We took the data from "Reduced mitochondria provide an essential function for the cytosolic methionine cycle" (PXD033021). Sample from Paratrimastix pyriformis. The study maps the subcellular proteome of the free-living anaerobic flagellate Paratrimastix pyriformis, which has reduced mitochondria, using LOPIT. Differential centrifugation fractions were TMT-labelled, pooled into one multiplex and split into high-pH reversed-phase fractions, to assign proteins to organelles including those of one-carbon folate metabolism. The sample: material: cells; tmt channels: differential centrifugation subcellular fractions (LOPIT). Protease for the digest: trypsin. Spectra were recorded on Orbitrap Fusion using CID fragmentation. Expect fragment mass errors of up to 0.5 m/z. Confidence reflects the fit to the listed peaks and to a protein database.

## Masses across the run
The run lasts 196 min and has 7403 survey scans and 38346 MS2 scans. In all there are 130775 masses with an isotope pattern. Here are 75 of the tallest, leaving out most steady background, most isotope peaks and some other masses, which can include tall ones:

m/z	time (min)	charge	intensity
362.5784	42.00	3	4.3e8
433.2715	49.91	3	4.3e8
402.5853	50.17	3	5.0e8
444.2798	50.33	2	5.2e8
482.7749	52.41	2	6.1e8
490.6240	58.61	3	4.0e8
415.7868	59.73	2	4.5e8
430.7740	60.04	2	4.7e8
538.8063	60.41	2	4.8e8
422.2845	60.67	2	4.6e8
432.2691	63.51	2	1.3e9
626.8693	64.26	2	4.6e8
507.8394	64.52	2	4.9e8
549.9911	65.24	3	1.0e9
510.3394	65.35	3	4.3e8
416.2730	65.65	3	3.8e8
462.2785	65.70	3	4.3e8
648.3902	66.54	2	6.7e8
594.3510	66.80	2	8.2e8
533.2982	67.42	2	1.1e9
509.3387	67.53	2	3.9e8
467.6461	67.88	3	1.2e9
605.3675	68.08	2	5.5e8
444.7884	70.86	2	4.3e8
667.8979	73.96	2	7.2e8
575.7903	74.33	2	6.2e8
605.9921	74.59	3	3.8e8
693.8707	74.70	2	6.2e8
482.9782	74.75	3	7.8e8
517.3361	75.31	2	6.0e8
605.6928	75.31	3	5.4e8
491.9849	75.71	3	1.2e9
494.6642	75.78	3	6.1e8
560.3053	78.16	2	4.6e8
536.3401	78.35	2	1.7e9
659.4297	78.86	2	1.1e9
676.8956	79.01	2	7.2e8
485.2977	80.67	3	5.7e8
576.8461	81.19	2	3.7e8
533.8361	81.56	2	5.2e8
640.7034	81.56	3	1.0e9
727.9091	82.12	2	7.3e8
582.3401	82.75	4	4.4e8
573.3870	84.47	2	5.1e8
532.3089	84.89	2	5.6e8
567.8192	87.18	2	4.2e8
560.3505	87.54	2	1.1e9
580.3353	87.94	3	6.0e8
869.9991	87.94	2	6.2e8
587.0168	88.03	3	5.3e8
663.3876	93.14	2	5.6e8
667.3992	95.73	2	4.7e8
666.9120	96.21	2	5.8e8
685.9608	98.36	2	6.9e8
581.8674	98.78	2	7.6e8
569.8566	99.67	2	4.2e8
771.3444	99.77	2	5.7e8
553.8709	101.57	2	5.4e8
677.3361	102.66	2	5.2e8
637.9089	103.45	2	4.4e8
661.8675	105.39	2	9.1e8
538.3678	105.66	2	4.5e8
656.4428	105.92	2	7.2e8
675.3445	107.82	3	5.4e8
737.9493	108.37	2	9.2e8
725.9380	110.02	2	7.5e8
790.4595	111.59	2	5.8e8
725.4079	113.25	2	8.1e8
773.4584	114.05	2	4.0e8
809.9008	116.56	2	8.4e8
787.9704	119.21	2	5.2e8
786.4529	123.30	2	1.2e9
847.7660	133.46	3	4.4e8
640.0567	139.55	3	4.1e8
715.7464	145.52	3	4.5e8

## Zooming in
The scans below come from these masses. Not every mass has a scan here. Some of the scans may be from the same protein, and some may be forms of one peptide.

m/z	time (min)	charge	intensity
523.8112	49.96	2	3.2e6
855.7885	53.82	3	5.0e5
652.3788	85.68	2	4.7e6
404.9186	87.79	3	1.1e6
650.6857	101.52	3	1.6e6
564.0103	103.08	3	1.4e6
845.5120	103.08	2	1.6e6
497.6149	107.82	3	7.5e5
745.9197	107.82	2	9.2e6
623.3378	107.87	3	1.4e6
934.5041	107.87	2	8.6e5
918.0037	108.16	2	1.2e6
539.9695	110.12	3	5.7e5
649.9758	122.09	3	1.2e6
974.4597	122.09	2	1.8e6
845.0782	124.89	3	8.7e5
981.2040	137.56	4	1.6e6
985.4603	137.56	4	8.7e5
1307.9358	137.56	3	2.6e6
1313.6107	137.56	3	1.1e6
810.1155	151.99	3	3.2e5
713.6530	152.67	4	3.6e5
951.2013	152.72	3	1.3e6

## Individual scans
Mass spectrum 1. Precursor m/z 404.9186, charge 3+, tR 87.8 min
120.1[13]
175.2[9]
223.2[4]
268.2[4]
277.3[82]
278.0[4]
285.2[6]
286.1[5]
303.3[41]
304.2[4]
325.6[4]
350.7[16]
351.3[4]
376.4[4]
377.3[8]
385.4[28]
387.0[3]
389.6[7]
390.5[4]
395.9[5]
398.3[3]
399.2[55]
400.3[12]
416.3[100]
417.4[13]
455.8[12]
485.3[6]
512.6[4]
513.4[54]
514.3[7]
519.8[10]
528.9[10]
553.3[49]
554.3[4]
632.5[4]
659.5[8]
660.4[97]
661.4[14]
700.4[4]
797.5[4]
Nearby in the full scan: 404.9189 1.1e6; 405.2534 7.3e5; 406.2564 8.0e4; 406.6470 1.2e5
Proposed peptides:
#1 [TMT6plex]-LGLFHIQR, 0.99
Source protein: F-box domain-containing protein (PAPYR_2684, A0ABQ8UNU8)
Matched peaks: immonium F 120.1, y1 175.2, y4(2+) 277.3, y2-H2O 285.2, y2 303.3, y5(2+) 350.7, y3 416.3, y3 M+1 417.4, b6(2+) 455.8, a3 485.3, b3 513.4, b3 M+1 514.3, b7(2+) 519.8, y4 553.3, y4 M+1 554.3, b4 660.4, b4 M+1 661.4, y5 700.4, b5 797.5

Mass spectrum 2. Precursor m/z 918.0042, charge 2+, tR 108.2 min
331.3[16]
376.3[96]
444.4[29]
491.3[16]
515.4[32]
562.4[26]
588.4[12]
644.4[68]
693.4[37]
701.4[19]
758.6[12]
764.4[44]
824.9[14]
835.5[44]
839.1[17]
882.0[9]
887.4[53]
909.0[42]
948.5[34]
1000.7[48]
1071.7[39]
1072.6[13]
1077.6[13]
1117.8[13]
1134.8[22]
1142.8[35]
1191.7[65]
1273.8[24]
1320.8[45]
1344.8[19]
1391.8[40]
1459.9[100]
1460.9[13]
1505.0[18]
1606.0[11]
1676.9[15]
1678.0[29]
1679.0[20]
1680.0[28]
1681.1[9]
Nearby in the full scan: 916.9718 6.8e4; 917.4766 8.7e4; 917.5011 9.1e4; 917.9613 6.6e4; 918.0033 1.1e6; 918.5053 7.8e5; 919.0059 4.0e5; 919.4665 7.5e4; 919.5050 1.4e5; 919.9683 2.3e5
Proposed peptides:
#1 [TMT6plex]-TLAEGGELAAMADK[TMT6plex], 0.99
Source protein: Adenylate kinase 7 (PAPYR_3531, A0ABQ8UMS1)
Matched peaks: b1 331.3, y1 376.3, b2 444.4, y2 491.3, b3 515.4, y3 562.4, b4 644.4, y4 693.4, b5 701.4, b6 758.6, y5 764.4, y6 835.5, b7 887.4, precursor-H2O(2+) 909.0, y7 948.5, b8 1000.7, b9 1071.7, b9 M+1 1072.6, y8 1077.6, y9 1134.8, b10 1142.8, y10 1191.7, b11 1273.8, y11 1320.8, b12 1344.8, y12 1391.8, b13 1459.9, b13 M+1 1460.9, y13 1505.0

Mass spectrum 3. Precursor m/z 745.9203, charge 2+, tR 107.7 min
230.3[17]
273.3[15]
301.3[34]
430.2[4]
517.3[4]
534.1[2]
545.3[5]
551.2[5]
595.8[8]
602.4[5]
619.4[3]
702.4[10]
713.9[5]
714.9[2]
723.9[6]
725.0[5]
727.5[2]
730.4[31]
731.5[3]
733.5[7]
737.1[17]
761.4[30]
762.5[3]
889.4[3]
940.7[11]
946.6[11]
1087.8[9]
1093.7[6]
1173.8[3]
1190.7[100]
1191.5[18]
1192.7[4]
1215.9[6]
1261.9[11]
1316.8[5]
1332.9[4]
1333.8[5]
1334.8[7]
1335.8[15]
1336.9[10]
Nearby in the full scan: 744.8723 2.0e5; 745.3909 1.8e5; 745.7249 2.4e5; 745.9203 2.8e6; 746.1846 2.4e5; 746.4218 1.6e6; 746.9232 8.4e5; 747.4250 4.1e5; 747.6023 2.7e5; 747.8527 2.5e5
Proposed peptides:
#1 [TMT6plex]-APFGQPLFQTR, 0.99
Source protein: Transcription factor unc-37 (PAPYR_10714, A0ABQ8U5E3)
Matched peaks: a1 273.3, b1 301.3, a3 517.3, b3 545.3, y4 551.2, y10(2+) 595.8, b4 602.4, a5 702.4, b5 730.4, b5 M+1 731.5, precursor-H2O(2+) 737.1, y6 761.4, y6 M+1 762.5, y7 889.4, b7 940.7, y8 946.6, b8 1087.8, y9 1093.7, y10-NH3 1173.8, y10 1190.7, y10 M+1 1191.5, b9 1215.9, b10 1316.8

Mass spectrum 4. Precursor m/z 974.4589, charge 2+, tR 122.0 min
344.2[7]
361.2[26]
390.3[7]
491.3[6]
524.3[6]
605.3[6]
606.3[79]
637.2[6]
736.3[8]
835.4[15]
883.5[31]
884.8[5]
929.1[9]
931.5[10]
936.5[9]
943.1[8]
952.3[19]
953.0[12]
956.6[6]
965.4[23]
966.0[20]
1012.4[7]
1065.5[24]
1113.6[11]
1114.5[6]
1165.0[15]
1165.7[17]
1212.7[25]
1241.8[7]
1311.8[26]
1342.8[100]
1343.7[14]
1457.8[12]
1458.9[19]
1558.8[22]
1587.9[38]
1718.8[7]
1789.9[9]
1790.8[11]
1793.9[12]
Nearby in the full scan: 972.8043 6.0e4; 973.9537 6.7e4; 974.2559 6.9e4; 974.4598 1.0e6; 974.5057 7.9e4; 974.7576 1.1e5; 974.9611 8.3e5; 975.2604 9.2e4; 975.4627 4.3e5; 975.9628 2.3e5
Proposed peptides:
#1 [TMT6plex]-C[Carbamidomethyl]TDTQTEFVFEWR, 0.99
Source protein: Autophagy-related protein 27 (PAPYR_838, A0ABQ8V154)
Matched peaks: y2-NH3 344.2, y2 361.2, b1 390.3, b2 491.3, b3 606.3, y4 637.2, y5 736.3, b5 835.4, y6 883.5, b6 936.5, precursor-H2O(2+) 965.4, b7 1065.5, y8 1113.6, y8 M+1 1114.5, b8 1212.7, y9 1241.8, b9 1311.8, y10 1342.8, y10 M+1 1343.7, y11 1457.8, b10 1458.9, y12 1558.8, b11 1587.9

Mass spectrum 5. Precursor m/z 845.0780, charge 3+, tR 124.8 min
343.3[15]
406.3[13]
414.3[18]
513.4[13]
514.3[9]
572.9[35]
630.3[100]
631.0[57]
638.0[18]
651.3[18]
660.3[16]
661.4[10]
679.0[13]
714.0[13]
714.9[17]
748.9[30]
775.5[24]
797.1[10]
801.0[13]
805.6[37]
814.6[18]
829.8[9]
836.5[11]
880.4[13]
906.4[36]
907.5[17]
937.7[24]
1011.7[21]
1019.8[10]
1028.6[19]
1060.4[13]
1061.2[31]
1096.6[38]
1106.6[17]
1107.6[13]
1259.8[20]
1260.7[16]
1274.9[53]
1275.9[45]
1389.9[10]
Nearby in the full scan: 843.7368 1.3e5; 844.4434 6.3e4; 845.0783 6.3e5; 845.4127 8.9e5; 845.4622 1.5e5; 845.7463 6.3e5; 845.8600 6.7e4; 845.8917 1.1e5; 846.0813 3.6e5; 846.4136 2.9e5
Proposed peptides:
#1 [TMT6plex]-VQGHC[Carbamidomethyl]FGEDPASLMDFVAPAR, 0.99
Source protein: Nicotinamide nmethyltransferase (PAPYR_5036, A0ABQ8UNT9)
Matched peaks: y3 343.3, b5(2+) 406.3, y4 414.3, y5 513.4, b8(2+) 572.9, b9(2+) 630.3, y12(2+) 638.0, b4 651.3, y6 660.3, b10(2+) 679.0, b12-H2O(2+) 748.9, y7 775.5, b13-H2O(2+) 805.6, b13(2+) 814.6, b14(2+) 880.4, y8 906.4, y8 M+1 907.5, b15(2+) 937.7, y9 1019.8, b17(2+) 1060.4, y10 1106.6, y10 M+1 1107.6, b9 1259.8, b9 M+1 1260.7, y12 1274.9, y12 M+1 1275.9, y13 1389.9

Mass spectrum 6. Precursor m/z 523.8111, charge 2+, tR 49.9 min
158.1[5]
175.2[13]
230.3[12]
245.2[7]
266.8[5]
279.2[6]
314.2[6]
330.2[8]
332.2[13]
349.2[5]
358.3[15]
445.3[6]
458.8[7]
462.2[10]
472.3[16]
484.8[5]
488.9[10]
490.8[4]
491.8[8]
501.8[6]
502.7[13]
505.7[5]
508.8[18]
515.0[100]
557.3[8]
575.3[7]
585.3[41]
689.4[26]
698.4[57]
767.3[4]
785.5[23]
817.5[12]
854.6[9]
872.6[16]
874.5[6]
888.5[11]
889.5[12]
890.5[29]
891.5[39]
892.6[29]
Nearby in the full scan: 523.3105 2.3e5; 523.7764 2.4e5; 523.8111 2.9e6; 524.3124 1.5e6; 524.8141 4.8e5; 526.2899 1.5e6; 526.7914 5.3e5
Proposed peptides:
#1 [TMT6plex]-QNIISSR, 0.99
Source protein: Transcription factor unc-37 (PAPYR_10714, A0ABQ8U5E3)
Matched peaks: y1-NH3 158.1, y1 175.2, y2-NH3 245.2, y5-H2O(2+) 279.2, a1 330.2, y3-NH3 332.2, y3 349.2, b1 358.3, y4-NH3 445.3, y4 462.2, b2 472.3, precursor-H2O(2+) 515.0, y5 575.3, b3 585.3, y6 689.4, b4 698.4, b5-H2O 767.3, b5 785.5, b6-H2O 854.6, b6 872.6

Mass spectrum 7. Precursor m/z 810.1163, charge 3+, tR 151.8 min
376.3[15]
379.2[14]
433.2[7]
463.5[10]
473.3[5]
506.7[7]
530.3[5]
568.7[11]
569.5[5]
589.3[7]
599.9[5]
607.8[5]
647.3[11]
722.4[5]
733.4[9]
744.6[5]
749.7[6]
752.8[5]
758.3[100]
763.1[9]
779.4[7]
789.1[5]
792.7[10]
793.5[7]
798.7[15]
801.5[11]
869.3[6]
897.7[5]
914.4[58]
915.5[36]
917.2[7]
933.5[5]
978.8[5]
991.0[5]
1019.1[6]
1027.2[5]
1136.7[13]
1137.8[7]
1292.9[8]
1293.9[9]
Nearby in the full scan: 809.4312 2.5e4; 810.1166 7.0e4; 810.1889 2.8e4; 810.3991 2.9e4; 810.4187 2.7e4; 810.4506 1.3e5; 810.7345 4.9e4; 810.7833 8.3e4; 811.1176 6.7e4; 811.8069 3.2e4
Proposed peptides:
#1 [TMT6plex]-QAWEGIPPALPIFGDGSSK[TMT6plex], 0.98
Source protein: Adenylate kinase 7 (PAPYR_3531, A0ABQ8UMS1)
Matched peaks: y1 376.3, y2 463.5, y9(2+) 568.7, b10(2+) 647.3, y5 722.4, b4 744.6, y13(2+) 758.3, y6 779.4, b5 801.5, b6 914.4, b6 M+1 915.5, y9 1136.7, y9 M+1 1137.8, b10 1292.9

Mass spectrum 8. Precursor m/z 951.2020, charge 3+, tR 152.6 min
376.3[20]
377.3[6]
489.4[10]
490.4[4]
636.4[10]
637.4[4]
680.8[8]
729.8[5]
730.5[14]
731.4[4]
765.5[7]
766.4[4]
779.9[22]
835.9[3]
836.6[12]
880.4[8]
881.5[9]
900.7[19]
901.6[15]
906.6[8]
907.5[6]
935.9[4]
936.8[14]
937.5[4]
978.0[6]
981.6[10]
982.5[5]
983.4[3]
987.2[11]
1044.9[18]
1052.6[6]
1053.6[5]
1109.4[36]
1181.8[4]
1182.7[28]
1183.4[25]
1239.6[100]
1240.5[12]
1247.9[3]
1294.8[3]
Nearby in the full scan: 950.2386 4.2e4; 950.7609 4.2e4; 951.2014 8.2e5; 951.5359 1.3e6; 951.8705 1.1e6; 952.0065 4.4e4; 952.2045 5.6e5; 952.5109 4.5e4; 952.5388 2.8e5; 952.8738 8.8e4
Proposed peptides:
#1 [TMT6plex]-HDPTLLPEQVVVLEATDEFIK[TMT6plex], 0.99
Source protein: Adenylate kinase 7 (PAPYR_3531, A0ABQ8UMS1)
Matched peaks: y1 376.3, y1 M+1 377.3, y2 489.4, y2 M+1 490.4, y3 636.4, y3 M+1 637.4, b10(2+) 680.8, y4 765.5, y4 M+1 766.4, b12(2+) 779.9, b14(2+) 900.7, b6 906.6, b15(2+) 935.9, y6 981.6, y6 M+1 982.5, y7 1052.6, y7 M+1 1053.6, y8 1181.8, y9 1294.8

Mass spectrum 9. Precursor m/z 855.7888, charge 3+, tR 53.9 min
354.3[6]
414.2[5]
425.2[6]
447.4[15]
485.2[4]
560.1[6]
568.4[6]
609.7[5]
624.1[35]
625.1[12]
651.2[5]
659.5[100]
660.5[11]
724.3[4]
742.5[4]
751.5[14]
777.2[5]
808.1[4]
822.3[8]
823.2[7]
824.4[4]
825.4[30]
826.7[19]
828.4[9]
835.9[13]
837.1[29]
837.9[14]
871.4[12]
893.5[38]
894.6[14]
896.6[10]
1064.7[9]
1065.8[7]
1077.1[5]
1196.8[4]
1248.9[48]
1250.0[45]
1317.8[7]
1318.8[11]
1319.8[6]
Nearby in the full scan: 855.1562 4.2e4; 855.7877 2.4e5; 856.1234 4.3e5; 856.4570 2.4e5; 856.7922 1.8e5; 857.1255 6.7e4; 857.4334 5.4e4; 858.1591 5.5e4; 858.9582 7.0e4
Proposed peptides:
#1 [TMT6plex]-QQHQAAPQQAPSPAAPGSVAPAAR, 0.90
Source protein: F-box domain-containing protein (PAPYR_2684, A0ABQ8UNU8)
Matched peaks: y4 414.2, b6(2+) 447.4, y5 485.2, b8(2+) 560.1, b9(2+) 624.1, b10(2+) 659.5, b12-H2O(2+) 742.5, b4 or b12(2+) 751.5, b5 822.3, y9 825.4, b14-H2O(2+) 826.7, y18-H2O(2+) or y18-NH3(2+) 828.4, y18(2+) 837.1, b15(2+) 871.4, b6 893.5, b6 M+1 894.6, y10 896.6, y12 1064.7, y12 M+1 1065.8, y14 1248.9, y14 M+1 1250.0, b10 1317.8

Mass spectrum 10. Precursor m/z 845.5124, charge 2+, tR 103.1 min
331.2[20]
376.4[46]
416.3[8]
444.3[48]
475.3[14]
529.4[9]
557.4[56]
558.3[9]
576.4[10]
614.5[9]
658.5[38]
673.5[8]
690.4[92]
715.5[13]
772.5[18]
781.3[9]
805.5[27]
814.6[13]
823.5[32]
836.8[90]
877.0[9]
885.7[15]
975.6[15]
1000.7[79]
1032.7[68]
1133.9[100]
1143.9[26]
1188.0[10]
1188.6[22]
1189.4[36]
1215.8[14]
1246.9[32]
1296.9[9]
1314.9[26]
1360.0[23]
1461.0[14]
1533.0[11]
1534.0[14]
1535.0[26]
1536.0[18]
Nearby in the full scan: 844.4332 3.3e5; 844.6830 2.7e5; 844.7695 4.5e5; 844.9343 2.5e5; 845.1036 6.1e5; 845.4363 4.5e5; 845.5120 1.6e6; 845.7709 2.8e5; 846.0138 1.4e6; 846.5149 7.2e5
Proposed peptides:
#1 [TMT6plex]-TLITGGLDNTVK[TMT6plex], 0.99
Source protein: Transcription factor unc-37 (PAPYR_10714, A0ABQ8U5E3)
Matched peaks: b1 331.2, y1 376.4, a2 416.3, b2 444.3, y2 475.3, a3 529.4, b3 557.4, b3 M+1 558.3, y3 576.4, b4 658.5, y4-NH3 673.5, y4 690.4, b5 715.5, b6 772.5, y5 805.5, precursor-H2O(2+) 836.8, b7 885.7, y7 975.6, b8 1000.7, y8 1032.7, y9 1133.9, b10 1215.8, y10 1246.9, b11-H2O 1296.9, b11 1314.9, y11 1360.0

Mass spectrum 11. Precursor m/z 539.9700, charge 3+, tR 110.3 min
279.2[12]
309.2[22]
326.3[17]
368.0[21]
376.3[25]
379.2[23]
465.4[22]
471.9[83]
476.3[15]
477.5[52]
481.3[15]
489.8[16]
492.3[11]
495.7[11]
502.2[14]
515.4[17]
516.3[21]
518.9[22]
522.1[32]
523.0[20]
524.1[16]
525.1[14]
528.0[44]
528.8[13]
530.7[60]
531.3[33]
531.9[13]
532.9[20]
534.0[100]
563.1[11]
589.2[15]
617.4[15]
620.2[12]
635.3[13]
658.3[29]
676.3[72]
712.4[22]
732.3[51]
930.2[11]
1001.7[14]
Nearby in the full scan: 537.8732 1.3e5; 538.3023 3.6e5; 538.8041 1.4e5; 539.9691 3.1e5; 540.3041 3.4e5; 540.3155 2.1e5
Proposed peptides:
#1 [TMT6plex]-VFLSPIDTHFGR, 0.99
Source protein: Adenylate kinase 7 (PAPYR_3531, A0ABQ8UMS1)
Matched peaks: y3 379.2, y8(2+) 471.9, b2 476.3, b7-H2O(2+) 492.3, y9(2+) 515.4, y4 516.3, precursor-H2O(3+) 534.0, y5 617.4, b4-H2O 658.3, b4 676.3, y6 732.3, b7 1001.7

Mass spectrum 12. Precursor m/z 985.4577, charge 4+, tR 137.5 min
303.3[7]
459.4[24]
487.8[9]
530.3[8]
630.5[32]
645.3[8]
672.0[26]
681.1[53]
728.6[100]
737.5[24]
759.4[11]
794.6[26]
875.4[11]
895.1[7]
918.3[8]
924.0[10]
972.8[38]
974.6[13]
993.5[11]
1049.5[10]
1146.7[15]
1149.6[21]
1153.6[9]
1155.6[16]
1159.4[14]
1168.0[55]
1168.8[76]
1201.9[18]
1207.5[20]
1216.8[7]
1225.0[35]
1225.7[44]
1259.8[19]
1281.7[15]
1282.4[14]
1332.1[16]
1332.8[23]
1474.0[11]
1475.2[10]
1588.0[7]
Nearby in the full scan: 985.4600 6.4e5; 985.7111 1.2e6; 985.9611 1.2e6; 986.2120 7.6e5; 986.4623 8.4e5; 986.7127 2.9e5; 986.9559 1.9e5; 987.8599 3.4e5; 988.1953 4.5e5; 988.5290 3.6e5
Proposed peptides:
#1 [TMT6plex]-GITASTDVGDITLNPC[Carbamidomethyl]GTM[Oxidation]TGDSQFC[Carbamidomethyl]SFNDAGVQR selected as M+1, 0.90
Source protein: Autophagy-related protein 27 (PAPYR_838, A0ABQ8V154)
Matched peaks: y2 303.3, y4 459.4, b8(2+) 487.8, y5 530.3, b11(2+) 630.5, y6 645.3, b12(2+) 681.1, b13(2+) 737.5, y7 759.4, b14(2+) 794.6, y16(2+) 895.1, b8 974.6, y9 993.5, b10 1146.7, y10 1153.6, b11 1259.8, a12 1332.8, b13 or y27-H2O(2+) 1474.0, b14 1588.0

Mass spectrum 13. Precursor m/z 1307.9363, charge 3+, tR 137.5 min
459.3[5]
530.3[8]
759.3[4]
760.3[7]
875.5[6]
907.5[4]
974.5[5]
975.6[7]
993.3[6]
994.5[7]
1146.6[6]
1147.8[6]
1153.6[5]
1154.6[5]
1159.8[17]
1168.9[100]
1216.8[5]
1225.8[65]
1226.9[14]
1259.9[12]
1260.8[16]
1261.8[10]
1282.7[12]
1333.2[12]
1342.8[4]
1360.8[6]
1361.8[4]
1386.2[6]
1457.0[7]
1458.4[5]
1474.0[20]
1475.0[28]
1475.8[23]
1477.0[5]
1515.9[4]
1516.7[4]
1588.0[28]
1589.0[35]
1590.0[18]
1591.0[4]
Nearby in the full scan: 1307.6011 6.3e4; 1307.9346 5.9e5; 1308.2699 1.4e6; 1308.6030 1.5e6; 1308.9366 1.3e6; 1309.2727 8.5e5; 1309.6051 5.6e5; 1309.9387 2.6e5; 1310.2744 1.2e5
Proposed peptides:
#1 [TMT6plex]-GITASTDVGDITLNPC[Carbamidomethyl]GTMTGDSQFC[Carbamidomethyl]SFNDAGVQR, 0.90
Source protein: Autophagy-related protein 27 (PAPYR_838, A0ABQ8V154)
Matched peaks: y4 459.3, y5 530.3, y7 759.3, b7 875.5, b8 974.5, y9-H2O 975.6, y10 1153.6, y10 M+1 1154.6, b11 1259.9, y11-H2O 1282.7, b12-H2O 1342.8, b12 1360.8, b12 M+1 1361.8, b13 1474.0, y27(2+) 1475.0, b14 1588.0

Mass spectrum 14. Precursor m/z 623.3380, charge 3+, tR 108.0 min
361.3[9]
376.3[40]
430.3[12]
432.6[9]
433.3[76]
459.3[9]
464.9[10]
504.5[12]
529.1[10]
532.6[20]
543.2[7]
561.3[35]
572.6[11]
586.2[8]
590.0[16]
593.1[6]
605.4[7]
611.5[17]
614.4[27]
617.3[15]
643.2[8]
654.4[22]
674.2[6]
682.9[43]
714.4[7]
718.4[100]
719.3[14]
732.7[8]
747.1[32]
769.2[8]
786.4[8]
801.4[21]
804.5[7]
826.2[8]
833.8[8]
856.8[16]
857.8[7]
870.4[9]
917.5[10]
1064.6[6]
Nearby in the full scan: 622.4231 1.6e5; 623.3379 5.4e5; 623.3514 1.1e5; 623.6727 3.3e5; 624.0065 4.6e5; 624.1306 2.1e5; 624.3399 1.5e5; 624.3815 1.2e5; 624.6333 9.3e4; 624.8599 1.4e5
Proposed peptides:
#1 [TMT6plex]-AEVSVAMFGGEGAGK[TMT6plex], 0.99
Source protein: F-box domain-containing protein (PAPYR_2684, A0ABQ8UNU8)
Matched peaks: y1 376.3, b2 430.3, y2 433.3, b7(2+) 459.3, y4 561.3, b10(2+) 590.0, b11(2+) 654.4, b12(2+) 682.9, b13(2+) 718.4, b14(2+) 747.1, b6 or y7-H2O 786.4, y7 804.5, b7 917.5, b8 1064.6

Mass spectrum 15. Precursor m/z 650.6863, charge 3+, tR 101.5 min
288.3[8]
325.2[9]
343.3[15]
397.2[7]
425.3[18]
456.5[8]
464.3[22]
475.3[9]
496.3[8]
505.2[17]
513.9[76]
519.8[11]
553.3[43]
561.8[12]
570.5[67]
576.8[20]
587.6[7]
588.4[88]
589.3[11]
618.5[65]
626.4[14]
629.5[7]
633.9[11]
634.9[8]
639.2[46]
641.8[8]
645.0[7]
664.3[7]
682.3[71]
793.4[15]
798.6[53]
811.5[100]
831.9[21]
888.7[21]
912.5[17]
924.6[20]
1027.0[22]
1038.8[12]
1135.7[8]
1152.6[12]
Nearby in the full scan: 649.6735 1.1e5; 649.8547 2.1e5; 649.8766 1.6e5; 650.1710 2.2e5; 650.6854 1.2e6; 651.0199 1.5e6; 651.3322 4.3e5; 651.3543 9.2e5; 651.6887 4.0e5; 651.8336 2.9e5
Proposed peptides:
#1 [TMT6plex]-MNLPINNLEEGAHIR, 0.99
Source protein: Nicotinamide nmethyltransferase (PAPYR_5036, A0ABQ8UNT9)
Matched peaks: y2 288.3, b4(2+) 343.3, y7-H2O(2+) 397.2, y3 425.3, b2 475.3, y4 496.3, b7(2+) 513.9, y9(2+) 519.8, y5 553.3, b8(2+) 570.5, y10(2+) 576.8, b3 588.4, b3 M+1 589.3, precursor-H2O(3+) 645.0, y12(2+) or y6 682.3, b5 798.6, y7 811.5, b13(2+) 831.9, b14(2+) 888.7, b6 912.5, y8 924.6, y10-NH3 1135.7, y10 1152.6

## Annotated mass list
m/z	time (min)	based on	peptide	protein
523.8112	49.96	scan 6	[TMT6plex]-QNIISSR	Transcription factor unc-37 (A0ABQ8U5E3)
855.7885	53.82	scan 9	[TMT6plex]-QQHQAAPQQAPSPAAPGSVAPAAR	F-box domain-containing protein (A0ABQ8UNU8)
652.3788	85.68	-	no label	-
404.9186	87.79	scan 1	[TMT6plex]-LGLFHIQR	F-box domain-containing protein (A0ABQ8UNU8)
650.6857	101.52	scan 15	[TMT6plex]-MNLPINNLEEGAHIR	Nicotinamide nmethyltransferase (A0ABQ8UNT9)
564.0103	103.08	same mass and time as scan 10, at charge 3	[TMT6plex]-TLITGGLDNTVK[TMT6plex]	Transcription factor unc-37 (A0ABQ8U5E3)
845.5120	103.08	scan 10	[TMT6plex]-TLITGGLDNTVK[TMT6plex]	Transcription factor unc-37 (A0ABQ8U5E3)
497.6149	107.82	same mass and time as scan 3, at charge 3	[TMT6plex]-APFGQPLFQTR	Transcription factor unc-37 (A0ABQ8U5E3)
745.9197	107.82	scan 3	[TMT6plex]-APFGQPLFQTR	Transcription factor unc-37 (A0ABQ8U5E3)
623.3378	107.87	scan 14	[TMT6plex]-AEVSVAMFGGEGAGK[TMT6plex]	F-box domain-containing protein (A0ABQ8UNU8)
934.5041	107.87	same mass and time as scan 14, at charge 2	[TMT6plex]-AEVSVAMFGGEGAGK[TMT6plex]	F-box domain-containing protein (A0ABQ8UNU8)
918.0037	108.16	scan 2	[TMT6plex]-TLAEGGELAAMADK[TMT6plex]	Adenylate kinase 7 (A0ABQ8UMS1)
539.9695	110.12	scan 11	[TMT6plex]-VFLSPIDTHFGR	Adenylate kinase 7 (A0ABQ8UMS1)
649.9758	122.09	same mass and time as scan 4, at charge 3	[TMT6plex]-C[Carbamidomethyl]TDTQTEFVFEWR	Autophagy-related protein 27 (A0ABQ8V154)
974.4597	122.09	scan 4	[TMT6plex]-C[Carbamidomethyl]TDTQTEFVFEWR	Autophagy-related protein 27 (A0ABQ8V154)
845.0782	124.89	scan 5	[TMT6plex]-VQGHC[Carbamidomethyl]FGEDPASLMDFVAPAR	Nicotinamide nmethyltransferase (A0ABQ8UNT9)
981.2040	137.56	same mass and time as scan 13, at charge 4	[TMT6plex]-GITASTDVGDITLNPC[Carbamidomethyl]GTMTGDSQFC[Carbamidomethyl]SFNDAGVQR	Autophagy-related protein 27 (A0ABQ8V154)
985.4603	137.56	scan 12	[TMT6plex]-GITASTDVGDITLNPC[Carbamidomethyl]GTM[Oxidation]TGDSQFC[Carbamidomethyl]SFNDAGVQR selected as M+1	Autophagy-related protein 27 (A0ABQ8V154)
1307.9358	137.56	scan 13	[TMT6plex]-GITASTDVGDITLNPC[Carbamidomethyl]GTMTGDSQFC[Carbamidomethyl]SFNDAGVQR	Autophagy-related protein 27 (A0ABQ8V154)
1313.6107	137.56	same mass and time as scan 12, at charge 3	[TMT6plex]-GITASTDVGDITLNPC[Carbamidomethyl]GTM[Oxidation]TGDSQFC[Carbamidomethyl]SFNDAGVQR selected as M+1	Autophagy-related protein 27 (A0ABQ8V154)
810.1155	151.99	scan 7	[TMT6plex]-QAWEGIPPALPIFGDGSSK[TMT6plex]	Adenylate kinase 7 (A0ABQ8UMS1)
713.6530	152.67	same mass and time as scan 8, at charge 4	[TMT6plex]-HDPTLLPEQVVVLEATDEFIK[TMT6plex]	Adenylate kinase 7 (A0ABQ8UMS1)
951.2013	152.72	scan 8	[TMT6plex]-HDPTLLPEQVVVLEATDEFIK[TMT6plex]	Adenylate kinase 7 (A0ABQ8UMS1)

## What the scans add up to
- Scans 1, 9 and 14: 3 peptides of F-box domain-containing protein (PAPYR_2684, A0ABQ8UNU8). These scans cover residues 166-180, 326-333 and 369-392 of its 458 residues.
- Scans 2, 7, 8 and 11: 4 peptides of Adenylate kinase 7 (PAPYR_3531, A0ABQ8UMS1). These scans cover residues 5-16, 184-202, 301-314 and 451-471 of its 667 residues.
- Scans 3, 6 and 10: 3 peptides of Transcription factor unc-37 (PAPYR_10714, A0ABQ8U5E3). These scans cover residues 39-45, 382-393 and 480-490 of its 546 residues.
- Scans 4, 12 and 13: 2 peptides of Autophagy-related protein 27 (PAPYR_838, A0ABQ8V154). These scans cover residues 35-69 and 132-144 of its 225 residues.
- Scans 5 and 15: 2 peptides of Nicotinamide nmethyltransferase (PAPYR_5036, A0ABQ8UNT9). These scans cover residues 133-168 of its 299 residues.